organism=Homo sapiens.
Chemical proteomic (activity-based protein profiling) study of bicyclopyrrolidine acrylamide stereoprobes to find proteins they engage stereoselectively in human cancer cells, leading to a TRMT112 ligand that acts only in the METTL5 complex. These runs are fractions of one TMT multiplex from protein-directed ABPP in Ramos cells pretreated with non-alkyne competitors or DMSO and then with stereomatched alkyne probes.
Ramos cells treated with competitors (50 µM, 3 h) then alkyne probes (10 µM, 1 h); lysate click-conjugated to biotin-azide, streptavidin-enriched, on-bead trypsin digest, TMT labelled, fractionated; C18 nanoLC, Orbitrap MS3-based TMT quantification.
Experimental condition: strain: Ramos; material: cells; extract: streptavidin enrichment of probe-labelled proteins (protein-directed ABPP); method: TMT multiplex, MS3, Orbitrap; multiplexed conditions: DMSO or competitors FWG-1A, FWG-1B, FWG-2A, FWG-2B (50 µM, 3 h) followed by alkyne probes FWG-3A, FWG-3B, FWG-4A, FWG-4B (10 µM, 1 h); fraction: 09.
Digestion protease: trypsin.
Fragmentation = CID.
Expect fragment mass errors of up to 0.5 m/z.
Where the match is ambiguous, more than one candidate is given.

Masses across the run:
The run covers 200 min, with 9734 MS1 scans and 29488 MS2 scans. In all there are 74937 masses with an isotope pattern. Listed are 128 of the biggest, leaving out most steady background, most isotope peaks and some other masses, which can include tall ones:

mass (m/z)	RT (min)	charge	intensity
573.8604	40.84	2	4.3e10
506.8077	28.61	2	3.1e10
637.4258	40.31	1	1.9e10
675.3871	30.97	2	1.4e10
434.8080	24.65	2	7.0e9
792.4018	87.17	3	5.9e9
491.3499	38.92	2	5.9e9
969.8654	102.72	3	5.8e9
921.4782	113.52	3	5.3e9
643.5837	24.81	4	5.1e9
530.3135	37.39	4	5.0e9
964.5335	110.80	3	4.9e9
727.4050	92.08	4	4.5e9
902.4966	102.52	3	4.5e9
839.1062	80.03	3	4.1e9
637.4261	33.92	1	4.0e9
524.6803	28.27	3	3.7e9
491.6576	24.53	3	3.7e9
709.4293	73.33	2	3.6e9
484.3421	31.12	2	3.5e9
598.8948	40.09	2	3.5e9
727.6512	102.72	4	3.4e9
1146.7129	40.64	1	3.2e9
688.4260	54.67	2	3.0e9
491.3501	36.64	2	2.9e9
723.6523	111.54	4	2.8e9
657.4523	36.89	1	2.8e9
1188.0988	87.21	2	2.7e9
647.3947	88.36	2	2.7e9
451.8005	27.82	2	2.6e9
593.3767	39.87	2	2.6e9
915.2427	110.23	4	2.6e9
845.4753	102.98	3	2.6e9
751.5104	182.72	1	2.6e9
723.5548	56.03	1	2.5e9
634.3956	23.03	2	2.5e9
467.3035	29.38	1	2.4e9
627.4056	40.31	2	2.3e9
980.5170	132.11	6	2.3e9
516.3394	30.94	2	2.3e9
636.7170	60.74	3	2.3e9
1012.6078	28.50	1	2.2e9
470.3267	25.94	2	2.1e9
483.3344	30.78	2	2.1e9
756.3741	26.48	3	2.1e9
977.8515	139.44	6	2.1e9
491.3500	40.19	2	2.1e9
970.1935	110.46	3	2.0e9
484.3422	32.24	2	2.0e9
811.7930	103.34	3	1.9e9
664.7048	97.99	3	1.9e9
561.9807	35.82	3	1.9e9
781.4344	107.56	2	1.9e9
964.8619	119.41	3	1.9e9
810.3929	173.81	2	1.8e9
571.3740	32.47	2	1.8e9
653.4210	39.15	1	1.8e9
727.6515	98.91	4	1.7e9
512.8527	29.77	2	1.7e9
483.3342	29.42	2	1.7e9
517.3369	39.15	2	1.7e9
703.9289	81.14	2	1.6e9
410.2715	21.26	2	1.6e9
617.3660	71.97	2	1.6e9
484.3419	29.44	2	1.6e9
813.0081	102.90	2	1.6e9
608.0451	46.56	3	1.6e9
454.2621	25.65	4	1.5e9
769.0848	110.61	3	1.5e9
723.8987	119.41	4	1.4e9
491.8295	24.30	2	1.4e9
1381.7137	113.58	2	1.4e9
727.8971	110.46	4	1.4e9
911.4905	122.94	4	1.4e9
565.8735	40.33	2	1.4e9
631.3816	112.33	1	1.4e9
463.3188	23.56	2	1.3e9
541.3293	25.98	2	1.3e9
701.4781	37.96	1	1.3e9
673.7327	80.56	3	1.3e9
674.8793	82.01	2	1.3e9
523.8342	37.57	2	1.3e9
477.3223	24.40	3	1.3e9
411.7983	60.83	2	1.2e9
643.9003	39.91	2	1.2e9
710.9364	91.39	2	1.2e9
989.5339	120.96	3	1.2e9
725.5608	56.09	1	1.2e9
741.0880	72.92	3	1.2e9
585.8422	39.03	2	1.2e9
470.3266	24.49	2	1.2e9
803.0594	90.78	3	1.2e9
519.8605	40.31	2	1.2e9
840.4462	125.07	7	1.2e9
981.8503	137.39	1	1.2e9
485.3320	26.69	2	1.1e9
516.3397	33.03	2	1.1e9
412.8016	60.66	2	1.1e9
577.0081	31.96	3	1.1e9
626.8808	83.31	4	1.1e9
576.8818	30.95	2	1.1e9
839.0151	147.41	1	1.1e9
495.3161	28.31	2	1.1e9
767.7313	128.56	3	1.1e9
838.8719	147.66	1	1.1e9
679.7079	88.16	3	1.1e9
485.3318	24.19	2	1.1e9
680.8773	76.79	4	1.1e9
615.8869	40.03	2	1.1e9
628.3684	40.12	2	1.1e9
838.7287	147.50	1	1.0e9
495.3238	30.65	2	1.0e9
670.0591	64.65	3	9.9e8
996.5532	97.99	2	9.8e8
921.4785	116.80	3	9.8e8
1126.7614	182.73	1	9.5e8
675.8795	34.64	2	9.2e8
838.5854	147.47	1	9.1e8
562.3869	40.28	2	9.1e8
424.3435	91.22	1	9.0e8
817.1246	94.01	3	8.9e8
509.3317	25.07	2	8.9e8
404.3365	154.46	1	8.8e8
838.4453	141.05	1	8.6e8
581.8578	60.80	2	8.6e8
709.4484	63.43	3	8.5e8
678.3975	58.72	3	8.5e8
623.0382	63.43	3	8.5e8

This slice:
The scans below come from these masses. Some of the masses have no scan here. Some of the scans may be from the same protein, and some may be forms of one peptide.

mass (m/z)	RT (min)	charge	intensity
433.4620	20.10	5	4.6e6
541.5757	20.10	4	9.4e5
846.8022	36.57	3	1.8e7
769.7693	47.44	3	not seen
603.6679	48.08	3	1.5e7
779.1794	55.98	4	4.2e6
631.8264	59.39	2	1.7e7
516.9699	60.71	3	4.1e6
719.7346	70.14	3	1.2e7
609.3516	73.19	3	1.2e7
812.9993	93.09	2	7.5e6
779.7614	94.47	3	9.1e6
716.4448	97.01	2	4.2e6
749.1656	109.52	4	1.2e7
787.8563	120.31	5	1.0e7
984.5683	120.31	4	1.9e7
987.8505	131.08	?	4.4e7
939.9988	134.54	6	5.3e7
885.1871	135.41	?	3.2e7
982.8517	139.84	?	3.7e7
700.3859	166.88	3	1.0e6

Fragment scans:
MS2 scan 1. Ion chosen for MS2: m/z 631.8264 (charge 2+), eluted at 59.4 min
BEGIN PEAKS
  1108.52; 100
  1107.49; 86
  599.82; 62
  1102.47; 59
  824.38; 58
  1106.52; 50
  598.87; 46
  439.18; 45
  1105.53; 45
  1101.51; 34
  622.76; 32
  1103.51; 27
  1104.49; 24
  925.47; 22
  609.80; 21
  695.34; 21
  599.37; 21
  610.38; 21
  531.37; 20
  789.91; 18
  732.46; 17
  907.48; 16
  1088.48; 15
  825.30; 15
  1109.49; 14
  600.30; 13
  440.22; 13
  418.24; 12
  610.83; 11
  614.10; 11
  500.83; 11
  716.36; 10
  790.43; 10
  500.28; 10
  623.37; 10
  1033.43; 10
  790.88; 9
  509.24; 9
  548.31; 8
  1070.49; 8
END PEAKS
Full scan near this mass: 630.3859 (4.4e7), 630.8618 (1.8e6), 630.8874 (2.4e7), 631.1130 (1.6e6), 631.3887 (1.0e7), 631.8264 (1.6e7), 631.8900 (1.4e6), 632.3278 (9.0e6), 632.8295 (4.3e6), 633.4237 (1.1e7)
Peak annotations: 439.18 y3 | 440.22 y3 isotope | 509.24 b2 | 622.76 precursor-18^2+ | 695.34 b3 | 824.38 b4 | 825.30 b4 isotope | 907.48 b5-18 | 925.47 b5 | 1070.49 b6-18 | 1088.48 b6
Hits:
- [TMTpro]-GFWETYR	0.99
From: LIM domain kinase 1 (LIMK1, P53667)

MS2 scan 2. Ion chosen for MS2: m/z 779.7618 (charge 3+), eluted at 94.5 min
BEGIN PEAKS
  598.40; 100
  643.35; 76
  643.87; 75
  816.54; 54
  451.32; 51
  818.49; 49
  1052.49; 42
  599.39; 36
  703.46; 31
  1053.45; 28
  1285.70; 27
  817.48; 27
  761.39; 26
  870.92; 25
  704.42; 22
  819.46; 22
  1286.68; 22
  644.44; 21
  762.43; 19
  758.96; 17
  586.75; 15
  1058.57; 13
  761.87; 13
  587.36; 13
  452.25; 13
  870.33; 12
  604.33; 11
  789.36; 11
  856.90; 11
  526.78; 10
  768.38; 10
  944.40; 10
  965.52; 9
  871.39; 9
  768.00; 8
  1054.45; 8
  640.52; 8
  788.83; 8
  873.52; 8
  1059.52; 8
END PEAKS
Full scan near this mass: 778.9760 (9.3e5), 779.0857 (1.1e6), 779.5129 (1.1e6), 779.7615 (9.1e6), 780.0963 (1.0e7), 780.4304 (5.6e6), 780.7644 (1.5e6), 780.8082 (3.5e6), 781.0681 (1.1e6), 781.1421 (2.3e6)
Peak annotations: 451.32 y1 | 452.25 y1 isotope | 526.78 y6^2+ | 586.75 b9^2+ | 598.40 y2 | 599.39 y2 isotope | 604.33 b3 | 640.52 y8^2+ | 643.35 b10^2+ | 703.46 b4 | 761.87 y11^2+ | 789.36 b13^2+ | 816.54 b5 | 817.48 b5 isotope | 818.49 y4 | 819.46 y4 isotope | 870.92 b14^2+ | 873.52 b6 | 944.40 b15^2+ | 965.52 y5 | 1052.49 y6 | 1053.45 y6 isotope | 1058.57 b8 | 1059.52 b8 isotope | 1285.70 b10 | 1286.68 b10 isotope
Hits:
- [TMTpro]-GEIVIGGQNISM[Oxidation]GYFK[TMTpro]	0.99
From: Long-chain-fatty-acid--CoA ligase 4 (ACSL4, O60488)

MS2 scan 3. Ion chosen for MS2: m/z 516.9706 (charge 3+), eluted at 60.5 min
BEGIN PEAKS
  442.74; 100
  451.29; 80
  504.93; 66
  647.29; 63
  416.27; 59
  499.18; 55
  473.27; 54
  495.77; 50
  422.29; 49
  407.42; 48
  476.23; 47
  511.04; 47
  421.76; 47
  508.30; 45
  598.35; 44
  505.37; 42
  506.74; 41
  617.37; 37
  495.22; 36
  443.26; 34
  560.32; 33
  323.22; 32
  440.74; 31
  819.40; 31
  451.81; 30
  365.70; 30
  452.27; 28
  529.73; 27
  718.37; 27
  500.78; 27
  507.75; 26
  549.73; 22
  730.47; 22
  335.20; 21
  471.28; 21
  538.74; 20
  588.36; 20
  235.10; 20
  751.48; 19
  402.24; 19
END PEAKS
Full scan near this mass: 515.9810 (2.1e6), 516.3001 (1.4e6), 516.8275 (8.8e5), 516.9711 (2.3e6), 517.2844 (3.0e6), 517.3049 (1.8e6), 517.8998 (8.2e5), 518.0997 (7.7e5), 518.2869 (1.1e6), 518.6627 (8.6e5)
Peak annotations: 365.70 b4^2+ | 402.24 y3 | 451.81 b6^2+ | 473.27 y4 | 495.77 b7^2+ | 511.04 precursor-18^3+ | 529.73 b8-18^2+ | 538.74 b8^2+ | 560.32 y5 | 617.37 b3 | 647.29 y6 | 718.37 y7 | 730.47 b4 | 819.40 y8
Hits:
- [TMTpro]-LQAITASSANLR	0.99
From: Lysine-specific demethylase 2A (KDM2A, Q9Y2K7)

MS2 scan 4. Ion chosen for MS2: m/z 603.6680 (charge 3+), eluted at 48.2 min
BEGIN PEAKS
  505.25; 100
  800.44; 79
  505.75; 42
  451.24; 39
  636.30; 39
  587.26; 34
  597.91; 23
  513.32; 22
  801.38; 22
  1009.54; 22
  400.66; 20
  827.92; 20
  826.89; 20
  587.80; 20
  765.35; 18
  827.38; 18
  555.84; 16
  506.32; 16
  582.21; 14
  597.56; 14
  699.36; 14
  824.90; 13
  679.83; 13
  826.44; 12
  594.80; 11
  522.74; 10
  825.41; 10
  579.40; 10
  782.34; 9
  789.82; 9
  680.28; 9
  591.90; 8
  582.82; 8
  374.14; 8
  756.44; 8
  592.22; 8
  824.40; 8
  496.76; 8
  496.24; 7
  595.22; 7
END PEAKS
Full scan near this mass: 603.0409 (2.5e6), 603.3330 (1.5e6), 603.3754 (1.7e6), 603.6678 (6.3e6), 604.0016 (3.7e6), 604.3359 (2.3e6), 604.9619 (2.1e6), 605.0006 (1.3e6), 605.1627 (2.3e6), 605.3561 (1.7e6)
Peak annotations: 400.66 b4^2+ | 451.24 y1 | 505.25 y6^2+ | 513.32 b2 | 522.74 b6^2+ | 555.84 y7^2+ | 579.40 y2 | 587.26 b7^2+ | 597.91 precursor-18^3+ | 636.30 y3 | 679.83 b9^2+ | 699.36 b3 | 765.35 y4 | 782.34 b4-18 | 800.44 b4 | 801.38 b4 isotope | 1009.54 y6
Hits:
- [TMTpro]-AHWTPFEGQK[TMTpro]	0.99
From: Multifunctional protein CAD (CAD, P27708)

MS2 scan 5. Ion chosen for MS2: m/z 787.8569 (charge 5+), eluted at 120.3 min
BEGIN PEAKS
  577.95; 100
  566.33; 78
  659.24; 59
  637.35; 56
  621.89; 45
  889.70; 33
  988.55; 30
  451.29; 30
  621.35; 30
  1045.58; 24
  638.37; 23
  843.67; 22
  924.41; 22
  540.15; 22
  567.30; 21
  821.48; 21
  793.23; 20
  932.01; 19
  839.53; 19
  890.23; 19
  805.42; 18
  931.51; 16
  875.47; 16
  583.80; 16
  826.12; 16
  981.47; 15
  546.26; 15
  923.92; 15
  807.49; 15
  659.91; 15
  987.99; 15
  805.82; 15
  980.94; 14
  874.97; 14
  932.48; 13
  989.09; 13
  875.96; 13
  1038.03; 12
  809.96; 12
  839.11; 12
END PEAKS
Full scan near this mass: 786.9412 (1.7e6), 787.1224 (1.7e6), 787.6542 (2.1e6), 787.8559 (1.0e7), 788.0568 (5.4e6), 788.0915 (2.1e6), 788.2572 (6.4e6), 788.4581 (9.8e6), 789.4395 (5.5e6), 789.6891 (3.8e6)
Peak annotations: 451.29 y1 | 566.33 y2 | 567.30 y2 isotope | 637.35 y3 | 638.37 y3 isotope | 807.49 y5 | 874.97 b10^2+ | 924.41 y15^2+ | 931.51 b11^2+ | 981.47 y16^2+ | 988.55 b12^2+ | 1038.03 y17^2+
Hits:
- [TMTpro]-ALK[TMTpro]EENIQTLLINPNIATVQTSQGLADK[TMTpro]	0.90
From: Multifunctional protein CAD (CAD, P27708)

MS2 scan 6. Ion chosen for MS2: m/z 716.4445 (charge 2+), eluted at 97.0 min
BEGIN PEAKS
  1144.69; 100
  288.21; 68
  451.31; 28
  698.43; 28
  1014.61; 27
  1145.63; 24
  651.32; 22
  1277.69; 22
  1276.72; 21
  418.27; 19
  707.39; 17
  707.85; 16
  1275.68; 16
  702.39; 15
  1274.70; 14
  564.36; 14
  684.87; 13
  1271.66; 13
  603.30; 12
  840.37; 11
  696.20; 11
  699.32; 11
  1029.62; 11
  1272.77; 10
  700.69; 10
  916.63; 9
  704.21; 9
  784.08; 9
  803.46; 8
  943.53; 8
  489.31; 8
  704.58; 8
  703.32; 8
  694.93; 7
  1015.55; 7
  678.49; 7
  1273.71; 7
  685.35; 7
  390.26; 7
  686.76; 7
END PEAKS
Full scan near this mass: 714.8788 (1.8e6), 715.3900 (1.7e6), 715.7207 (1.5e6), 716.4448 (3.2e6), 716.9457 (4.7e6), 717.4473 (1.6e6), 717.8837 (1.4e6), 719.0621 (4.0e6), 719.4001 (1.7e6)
Peak annotations: 288.21 y2 | 390.26 a1 | 418.27 b1 | 489.31 b2 | 603.30 b3 | 685.35 b4-17 | 702.39 b4 | 703.32 b4 isotope | 707.39 precursor-18^2+ | 803.46 b5 | 916.63 b6 | 943.53 y8 | 1014.61 y9 | 1015.55 y9 isotope | 1029.62 b7 | 1144.69 b8 | 1145.63 b8 isotope
Hits:
- [TMTpro]-IANVTLIDLR	0.99
From: Lysine-specific demethylase 2A (KDM2A, Q9Y2K7)

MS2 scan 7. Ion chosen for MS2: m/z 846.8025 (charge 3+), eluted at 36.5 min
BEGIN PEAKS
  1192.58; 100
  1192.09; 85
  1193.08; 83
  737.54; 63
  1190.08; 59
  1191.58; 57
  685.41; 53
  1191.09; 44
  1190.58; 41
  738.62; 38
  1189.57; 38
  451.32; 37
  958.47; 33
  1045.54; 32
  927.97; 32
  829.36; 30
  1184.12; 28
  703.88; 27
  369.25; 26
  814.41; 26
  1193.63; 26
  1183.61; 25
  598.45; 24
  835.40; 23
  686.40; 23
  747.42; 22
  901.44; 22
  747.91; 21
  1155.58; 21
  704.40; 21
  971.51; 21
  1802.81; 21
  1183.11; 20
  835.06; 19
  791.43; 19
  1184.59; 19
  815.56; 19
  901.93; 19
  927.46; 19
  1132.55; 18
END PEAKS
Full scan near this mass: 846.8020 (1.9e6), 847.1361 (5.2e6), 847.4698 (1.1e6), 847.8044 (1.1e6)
Peak annotations: 369.25 b1^2+ | 451.32 y1 | 598.45 y2 | 685.41 y3 | 686.40 y3 isotope | 703.88 b8^2+ | 737.54 b1 | 738.62 b1 isotope | 747.42 b9^2+ | 791.43 b10^2+ | 814.41 y4 | 901.44 y5 | 901.93 y15^2+ | 927.97 b13^2+ | 958.47 y6 | 971.51 b14^2+ | 1045.54 y7 | 1132.55 y8
Hits:
- [TMTpro]-K[TMTpro]PLSGNSNSSGSESFK[TMTpro]	0.99
From: Protein SCAF11 (SCAF11, Q99590)

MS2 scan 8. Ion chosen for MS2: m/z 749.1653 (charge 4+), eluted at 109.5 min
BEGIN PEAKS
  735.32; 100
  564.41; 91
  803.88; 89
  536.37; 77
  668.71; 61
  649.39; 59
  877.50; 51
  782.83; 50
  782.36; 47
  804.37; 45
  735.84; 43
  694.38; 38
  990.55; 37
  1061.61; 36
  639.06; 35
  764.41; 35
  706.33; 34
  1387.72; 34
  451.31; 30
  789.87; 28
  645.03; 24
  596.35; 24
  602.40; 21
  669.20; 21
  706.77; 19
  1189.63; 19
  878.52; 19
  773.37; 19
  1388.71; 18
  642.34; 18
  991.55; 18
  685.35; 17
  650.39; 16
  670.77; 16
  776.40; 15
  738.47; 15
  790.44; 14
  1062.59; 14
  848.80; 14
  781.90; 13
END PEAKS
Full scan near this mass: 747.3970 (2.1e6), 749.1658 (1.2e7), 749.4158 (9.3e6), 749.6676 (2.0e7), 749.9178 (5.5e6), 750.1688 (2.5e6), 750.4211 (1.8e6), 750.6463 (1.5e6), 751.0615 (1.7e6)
Peak annotations: 536.37 y4 | 564.41 b8^2+ | 602.40 b15^3+ | 642.34 b10^2+ | 645.03 b16^3+ | 649.39 y5 | 650.39 y5 isotope | 668.71 b17^3+ | 670.77 b11^2+ | 685.35 y12-18^2+ | 694.38 y12^2+ | 706.33 b18^3+ | 735.32 b12^2+ | 764.41 y6 | 782.36 b20^3+ | 803.88 b13^2+ | 877.50 y7 | 878.52 y7 isotope | 990.55 y8 | 1061.61 y9 | 1062.59 y9 isotope | 1189.63 y10 | 1387.72 y12 | 1388.71 y12 isotope
Hits:
- [TMTpro]-RPVINAGDGVGEHPTQALLDIFTIR	0.99
From: Multifunctional protein CAD (CAD, P27708)

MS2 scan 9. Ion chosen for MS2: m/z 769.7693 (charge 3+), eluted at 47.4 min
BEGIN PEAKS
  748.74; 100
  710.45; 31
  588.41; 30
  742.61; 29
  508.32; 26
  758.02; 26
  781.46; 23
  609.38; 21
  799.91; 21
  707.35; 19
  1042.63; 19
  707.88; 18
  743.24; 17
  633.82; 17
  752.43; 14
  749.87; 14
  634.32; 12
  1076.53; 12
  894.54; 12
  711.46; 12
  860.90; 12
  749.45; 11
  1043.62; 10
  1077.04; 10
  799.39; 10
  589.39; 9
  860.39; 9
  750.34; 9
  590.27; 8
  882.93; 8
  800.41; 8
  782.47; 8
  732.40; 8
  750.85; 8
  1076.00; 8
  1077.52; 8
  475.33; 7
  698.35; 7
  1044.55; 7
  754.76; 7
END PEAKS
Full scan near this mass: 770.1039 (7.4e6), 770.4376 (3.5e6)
Peak annotations: 475.33 b2 | 508.32 y2 | 588.41 b3 | 589.39 b3 isotope | 609.38 y3 | 634.32 b10^2+ | 698.35 b11-18^2+ | 707.35 b11^2+ | 710.45 y4 | 711.46 y4 isotope | 754.76 b12-18^2+ | 781.46 y5 | 782.47 y5 isotope | 799.91 b13^2+ | 860.39 y14^2+ | 894.54 y6 | 1042.63 b8 | 1043.62 b8 isotope
Hits:
- [TMTpro]-GLIPAGTQHSM[Oxidation]IATTGK[TMTpro]	0.99
From: Protein PRRC2C (PRRC2C, Q9Y520)

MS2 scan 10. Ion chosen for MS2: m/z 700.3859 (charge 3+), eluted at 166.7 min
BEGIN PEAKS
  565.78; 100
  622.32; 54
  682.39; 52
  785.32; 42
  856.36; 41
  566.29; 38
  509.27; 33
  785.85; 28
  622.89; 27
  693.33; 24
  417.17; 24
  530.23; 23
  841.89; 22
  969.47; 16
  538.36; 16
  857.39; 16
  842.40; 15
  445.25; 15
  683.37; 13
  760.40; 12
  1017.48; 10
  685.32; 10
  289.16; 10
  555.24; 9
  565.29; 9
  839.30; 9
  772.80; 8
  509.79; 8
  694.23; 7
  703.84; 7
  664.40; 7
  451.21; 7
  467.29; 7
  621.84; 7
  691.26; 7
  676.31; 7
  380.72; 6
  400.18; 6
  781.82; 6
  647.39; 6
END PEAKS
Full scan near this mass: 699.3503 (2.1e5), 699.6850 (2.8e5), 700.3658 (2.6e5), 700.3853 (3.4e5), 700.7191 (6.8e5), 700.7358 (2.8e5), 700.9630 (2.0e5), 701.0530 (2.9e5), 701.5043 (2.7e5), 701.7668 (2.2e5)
Peak annotations: 289.16 y2 | 380.72 b4^2+ | 400.18 y3-17 | 417.17 y3 | 445.25 b5^2+ | 509.27 b6^2+ | 530.23 y4 | 565.78 b7^2+ | 622.32 b8^2+ | 676.31 y5-17 | 693.33 y5 | 694.23 y5 isotope | 703.84 b9^2+ | 760.40 b4 | 785.32 b10^2+ | 839.30 y6-17 | 842.40 b11^2+ | 856.36 y6 | 857.39 y6 isotope | 969.47 y7 | 1017.48 b6
Hits:
- [TMTpro]-LNEVEQLLYYLQNR	0.99
From: Kinesin-associated protein 3 (KIFAP3, Q92845)

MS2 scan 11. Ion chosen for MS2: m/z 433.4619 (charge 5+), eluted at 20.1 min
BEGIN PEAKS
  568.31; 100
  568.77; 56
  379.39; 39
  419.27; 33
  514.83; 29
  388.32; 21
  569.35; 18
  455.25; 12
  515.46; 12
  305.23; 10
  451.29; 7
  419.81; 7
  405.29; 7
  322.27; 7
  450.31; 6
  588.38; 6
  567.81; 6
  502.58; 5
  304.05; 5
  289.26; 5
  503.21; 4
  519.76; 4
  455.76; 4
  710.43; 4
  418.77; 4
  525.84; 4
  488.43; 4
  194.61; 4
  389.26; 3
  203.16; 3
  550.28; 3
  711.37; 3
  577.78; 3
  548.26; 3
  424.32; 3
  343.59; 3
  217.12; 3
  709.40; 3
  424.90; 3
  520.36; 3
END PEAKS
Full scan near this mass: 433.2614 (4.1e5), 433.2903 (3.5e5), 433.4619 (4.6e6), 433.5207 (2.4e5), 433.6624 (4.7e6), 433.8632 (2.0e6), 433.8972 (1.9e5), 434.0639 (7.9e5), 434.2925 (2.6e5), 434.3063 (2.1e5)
Peak annotations: 379.39 y7^3+ | 405.29 a1 | 451.29 y1 | 455.25 y5^2+ | 514.83 b3^2+ | 519.76 y6^2+ | 568.31 y7^2+ | 588.38 y2
Hits:
- [TMTpro]-QK[TMTpro]YPEHAIHK[TMTpro]	0.99
From: DNA replication licensing factor MCM5 (MCM5, P33992)

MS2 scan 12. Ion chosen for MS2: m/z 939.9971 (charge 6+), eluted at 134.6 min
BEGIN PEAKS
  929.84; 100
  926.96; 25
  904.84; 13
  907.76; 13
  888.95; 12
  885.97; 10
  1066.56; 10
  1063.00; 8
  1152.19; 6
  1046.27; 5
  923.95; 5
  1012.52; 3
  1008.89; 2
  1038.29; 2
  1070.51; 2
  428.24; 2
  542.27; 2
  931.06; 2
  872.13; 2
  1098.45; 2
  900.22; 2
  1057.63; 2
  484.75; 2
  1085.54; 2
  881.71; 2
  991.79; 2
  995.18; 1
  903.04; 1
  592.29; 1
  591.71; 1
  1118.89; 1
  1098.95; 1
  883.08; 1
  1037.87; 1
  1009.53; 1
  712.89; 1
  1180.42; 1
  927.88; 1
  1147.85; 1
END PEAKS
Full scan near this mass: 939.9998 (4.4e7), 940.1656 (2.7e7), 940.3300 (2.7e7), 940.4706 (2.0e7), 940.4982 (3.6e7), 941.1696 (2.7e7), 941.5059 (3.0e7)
Peak annotations: no assignments
Hits: none found

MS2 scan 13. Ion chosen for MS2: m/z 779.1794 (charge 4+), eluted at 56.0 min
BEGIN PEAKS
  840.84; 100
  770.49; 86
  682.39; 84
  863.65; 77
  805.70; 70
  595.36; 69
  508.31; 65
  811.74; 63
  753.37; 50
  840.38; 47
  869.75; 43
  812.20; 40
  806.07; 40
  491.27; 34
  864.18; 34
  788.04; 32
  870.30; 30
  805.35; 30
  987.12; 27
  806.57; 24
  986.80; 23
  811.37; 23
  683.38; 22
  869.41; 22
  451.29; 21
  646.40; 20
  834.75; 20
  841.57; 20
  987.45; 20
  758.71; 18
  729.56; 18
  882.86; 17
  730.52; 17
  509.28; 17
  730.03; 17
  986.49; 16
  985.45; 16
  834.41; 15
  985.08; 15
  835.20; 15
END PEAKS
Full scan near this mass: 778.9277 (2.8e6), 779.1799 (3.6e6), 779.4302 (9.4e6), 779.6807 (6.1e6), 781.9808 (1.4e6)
Peak annotations: 451.29 y1 | 491.27 b3^2+ or y2-17 | 508.31 y2 | 509.28 y2 isotope | 595.36 y3 | 682.39 y4 | 683.38 y4 isotope | 753.37 y5 | 788.04 b16^3+ | 811.74 b17^3+ | 840.38 y6 | 869.75 b19^3+
Hits:
- [TMTpro]-K[TMTpro]EDLFGRPSQGLYSSSASSGK[TMTpro]	0.90
From: E3 ubiquitin-protein ligase UBR5 (UBR5, O95071)

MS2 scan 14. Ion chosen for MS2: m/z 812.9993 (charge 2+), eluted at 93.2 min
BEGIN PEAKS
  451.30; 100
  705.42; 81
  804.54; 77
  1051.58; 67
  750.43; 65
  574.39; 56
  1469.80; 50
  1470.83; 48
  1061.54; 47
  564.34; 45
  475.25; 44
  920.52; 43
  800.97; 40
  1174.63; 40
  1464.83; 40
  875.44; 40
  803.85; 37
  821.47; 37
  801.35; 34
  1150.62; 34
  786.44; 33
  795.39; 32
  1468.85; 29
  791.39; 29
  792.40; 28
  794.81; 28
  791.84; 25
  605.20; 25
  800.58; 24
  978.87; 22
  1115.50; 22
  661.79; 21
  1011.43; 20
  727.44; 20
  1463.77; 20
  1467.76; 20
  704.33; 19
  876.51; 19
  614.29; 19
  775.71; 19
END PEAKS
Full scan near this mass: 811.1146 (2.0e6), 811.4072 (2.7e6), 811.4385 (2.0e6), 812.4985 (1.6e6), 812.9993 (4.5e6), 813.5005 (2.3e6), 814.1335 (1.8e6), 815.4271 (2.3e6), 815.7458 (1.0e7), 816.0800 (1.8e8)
Peak annotations: 451.30 y1 | 475.25 b2 | 564.34 y2 | 574.39 b3 | 705.42 b4 | 750.43 y4 | 786.44 b5-18 | 803.85 precursor-18^2+ | 821.47 y5 | 875.44 b6 | 876.51 b6 isotope | 920.52 y6 | 1051.58 y7 | 1061.54 b8 | 1150.62 y8 | 1174.63 b9
Hits:
- [TMTpro]-GLVMVAGELK[TMTpro]	0.99
From: LIM domain kinase 1 (LIMK1, P53667)

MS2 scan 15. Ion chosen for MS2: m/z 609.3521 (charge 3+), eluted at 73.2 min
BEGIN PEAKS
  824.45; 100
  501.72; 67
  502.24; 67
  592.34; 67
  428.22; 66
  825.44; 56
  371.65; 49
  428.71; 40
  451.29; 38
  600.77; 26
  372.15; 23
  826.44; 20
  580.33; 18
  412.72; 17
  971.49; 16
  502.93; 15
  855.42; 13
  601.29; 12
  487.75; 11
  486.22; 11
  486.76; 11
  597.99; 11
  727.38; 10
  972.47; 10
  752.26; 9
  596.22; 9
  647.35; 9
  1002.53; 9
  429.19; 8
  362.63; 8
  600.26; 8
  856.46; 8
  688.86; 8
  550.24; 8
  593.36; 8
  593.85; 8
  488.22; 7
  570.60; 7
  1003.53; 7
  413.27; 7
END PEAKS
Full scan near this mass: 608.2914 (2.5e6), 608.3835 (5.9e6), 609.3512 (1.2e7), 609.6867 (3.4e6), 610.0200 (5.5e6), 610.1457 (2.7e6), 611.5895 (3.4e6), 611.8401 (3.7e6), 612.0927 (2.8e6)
Peak annotations: 412.72 b5^2+ | 428.22 y4^2+ | 451.29 y1 | 486.22 b6^2+ | 501.72 y5^2+ | 570.60 y6^2+ | 580.33 y2 | 688.86 b9^2+ | 824.45 b5 | 825.44 b5 isotope | 855.42 y4 | 856.46 y4 isotope | 971.49 b6 | 972.47 b6 isotope | 1002.53 y5
Hits:
- [TMTpro]-TIPAHFFQEK[TMTpro]	0.95
From: Lengsin (LGSN, Q5TDP6)

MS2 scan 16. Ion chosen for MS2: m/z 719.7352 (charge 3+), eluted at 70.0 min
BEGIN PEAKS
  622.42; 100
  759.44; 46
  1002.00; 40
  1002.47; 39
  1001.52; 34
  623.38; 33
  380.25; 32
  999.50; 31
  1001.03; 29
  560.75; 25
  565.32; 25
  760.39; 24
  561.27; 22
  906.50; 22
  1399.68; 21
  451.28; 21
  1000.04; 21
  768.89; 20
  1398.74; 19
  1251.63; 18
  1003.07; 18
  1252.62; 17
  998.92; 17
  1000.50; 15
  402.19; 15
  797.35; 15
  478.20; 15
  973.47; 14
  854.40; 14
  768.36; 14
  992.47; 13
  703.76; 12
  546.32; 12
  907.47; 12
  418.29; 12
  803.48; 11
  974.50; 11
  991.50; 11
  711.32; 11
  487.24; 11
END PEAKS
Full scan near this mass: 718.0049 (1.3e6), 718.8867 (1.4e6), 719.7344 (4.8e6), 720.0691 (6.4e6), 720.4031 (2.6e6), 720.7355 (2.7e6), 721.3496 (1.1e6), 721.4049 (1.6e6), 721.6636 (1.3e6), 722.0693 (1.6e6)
Peak annotations: 380.25 y4^2+ | 402.19 b4^2+ | 418.29 b1 | 451.28 y1 | 487.24 b6-18^2+ | 546.32 b2 | 560.75 b7-18^2+ | 565.32 y2 | 622.42 y3 | 623.38 y3 isotope | 759.44 y4 | 760.39 y4 isotope | 768.89 b10^2+ | 797.35 b11^2+ or y11-18^2+ | 803.48 b4 | 854.40 b12^2+ | 906.50 y5 | 907.47 y5 isotope | 973.47 b6-18 | 974.50 b6-18 isotope | 991.50 b6 | 1251.63 b8 | 1252.62 b8 isotope | 1398.74 b9
Hits:
- [TMTpro]-LQQESTFLFHGNK[TMTpro]	0.99
From: Nuclear pore complex protein Nup50 (NUP50, Q9UKX7)

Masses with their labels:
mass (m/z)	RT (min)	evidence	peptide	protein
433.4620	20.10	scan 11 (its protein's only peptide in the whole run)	[TMTpro]-QK[TMTpro]YPEHAIHK[TMTpro]	MCM5 (rests on one peptide)
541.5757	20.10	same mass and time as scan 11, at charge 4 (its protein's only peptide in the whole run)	[TMTpro]-QK[TMTpro]YPEHAIHK[TMTpro]	MCM5 (rests on one peptide)
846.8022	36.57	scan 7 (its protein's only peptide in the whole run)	[TMTpro]-K[TMTpro]PLSGNSNSSGSESFK[TMTpro]	SCAF11 (rests on one peptide)
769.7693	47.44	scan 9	[TMTpro]-GLIPAGTQHSM[Oxidation]IATTGK[TMTpro]	PRRC2C
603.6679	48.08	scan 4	[TMTpro]-AHWTPFEGQK[TMTpro]	CAD
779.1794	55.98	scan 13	[TMTpro]-K[TMTpro]EDLFGRPSQGLYSSSASSGK[TMTpro]	UBR5
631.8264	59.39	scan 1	[TMTpro]-GFWETYR	LIMK1
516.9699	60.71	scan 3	[TMTpro]-LQAITASSANLR	KDM2A
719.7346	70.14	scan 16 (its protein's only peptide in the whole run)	[TMTpro]-LQQESTFLFHGNK[TMTpro]	NUP50 (rests on one peptide)
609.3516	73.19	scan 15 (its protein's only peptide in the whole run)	[TMTpro]-TIPAHFFQEK[TMTpro]	LGSN (rests on one peptide)
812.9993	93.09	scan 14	[TMTpro]-GLVMVAGELK[TMTpro]	LIMK1
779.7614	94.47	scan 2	[TMTpro]-GEIVIGGQNISM[Oxidation]GYFK[TMTpro]	ACSL4
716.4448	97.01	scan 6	[TMTpro]-IANVTLIDLR	KDM2A
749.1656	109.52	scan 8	[TMTpro]-RPVINAGDGVGEHPTQALLDIFTIR	CAD
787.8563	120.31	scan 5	[TMTpro]-ALK[TMTpro]EENIQTLLINPNIATVQTSQGLADK[TMTpro]	CAD
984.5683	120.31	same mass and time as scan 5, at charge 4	[TMTpro]-ALK[TMTpro]EENIQTLLINPNIATVQTSQGLADK[TMTpro]	CAD
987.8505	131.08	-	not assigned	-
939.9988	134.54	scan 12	not assigned	-
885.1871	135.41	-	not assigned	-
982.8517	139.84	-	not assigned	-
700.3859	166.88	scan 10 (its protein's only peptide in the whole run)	[TMTpro]-LNEVEQLLYYLQNR	KIFAP3 (rests on one peptide)

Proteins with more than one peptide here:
- Scans 1 and 14: 2 peptides of LIM domain kinase 1 (LIMK1, P53667). These scans cover residues 94-103 and 627-633 of its 647 residues.
- Scans 3 and 6: 2 peptides of Lysine-specific demethylase 2A (KDM2A, Q9Y2K7). These scans cover residues 819-830 and 1118-1127 of its 1162 residues.
- Scans 4, 5 and 8: 3 peptides of Multifunctional protein CAD (CAD, P27708). These scans cover residues 422-449, 1769-1778 and 2040-2064 of its 2225 residues.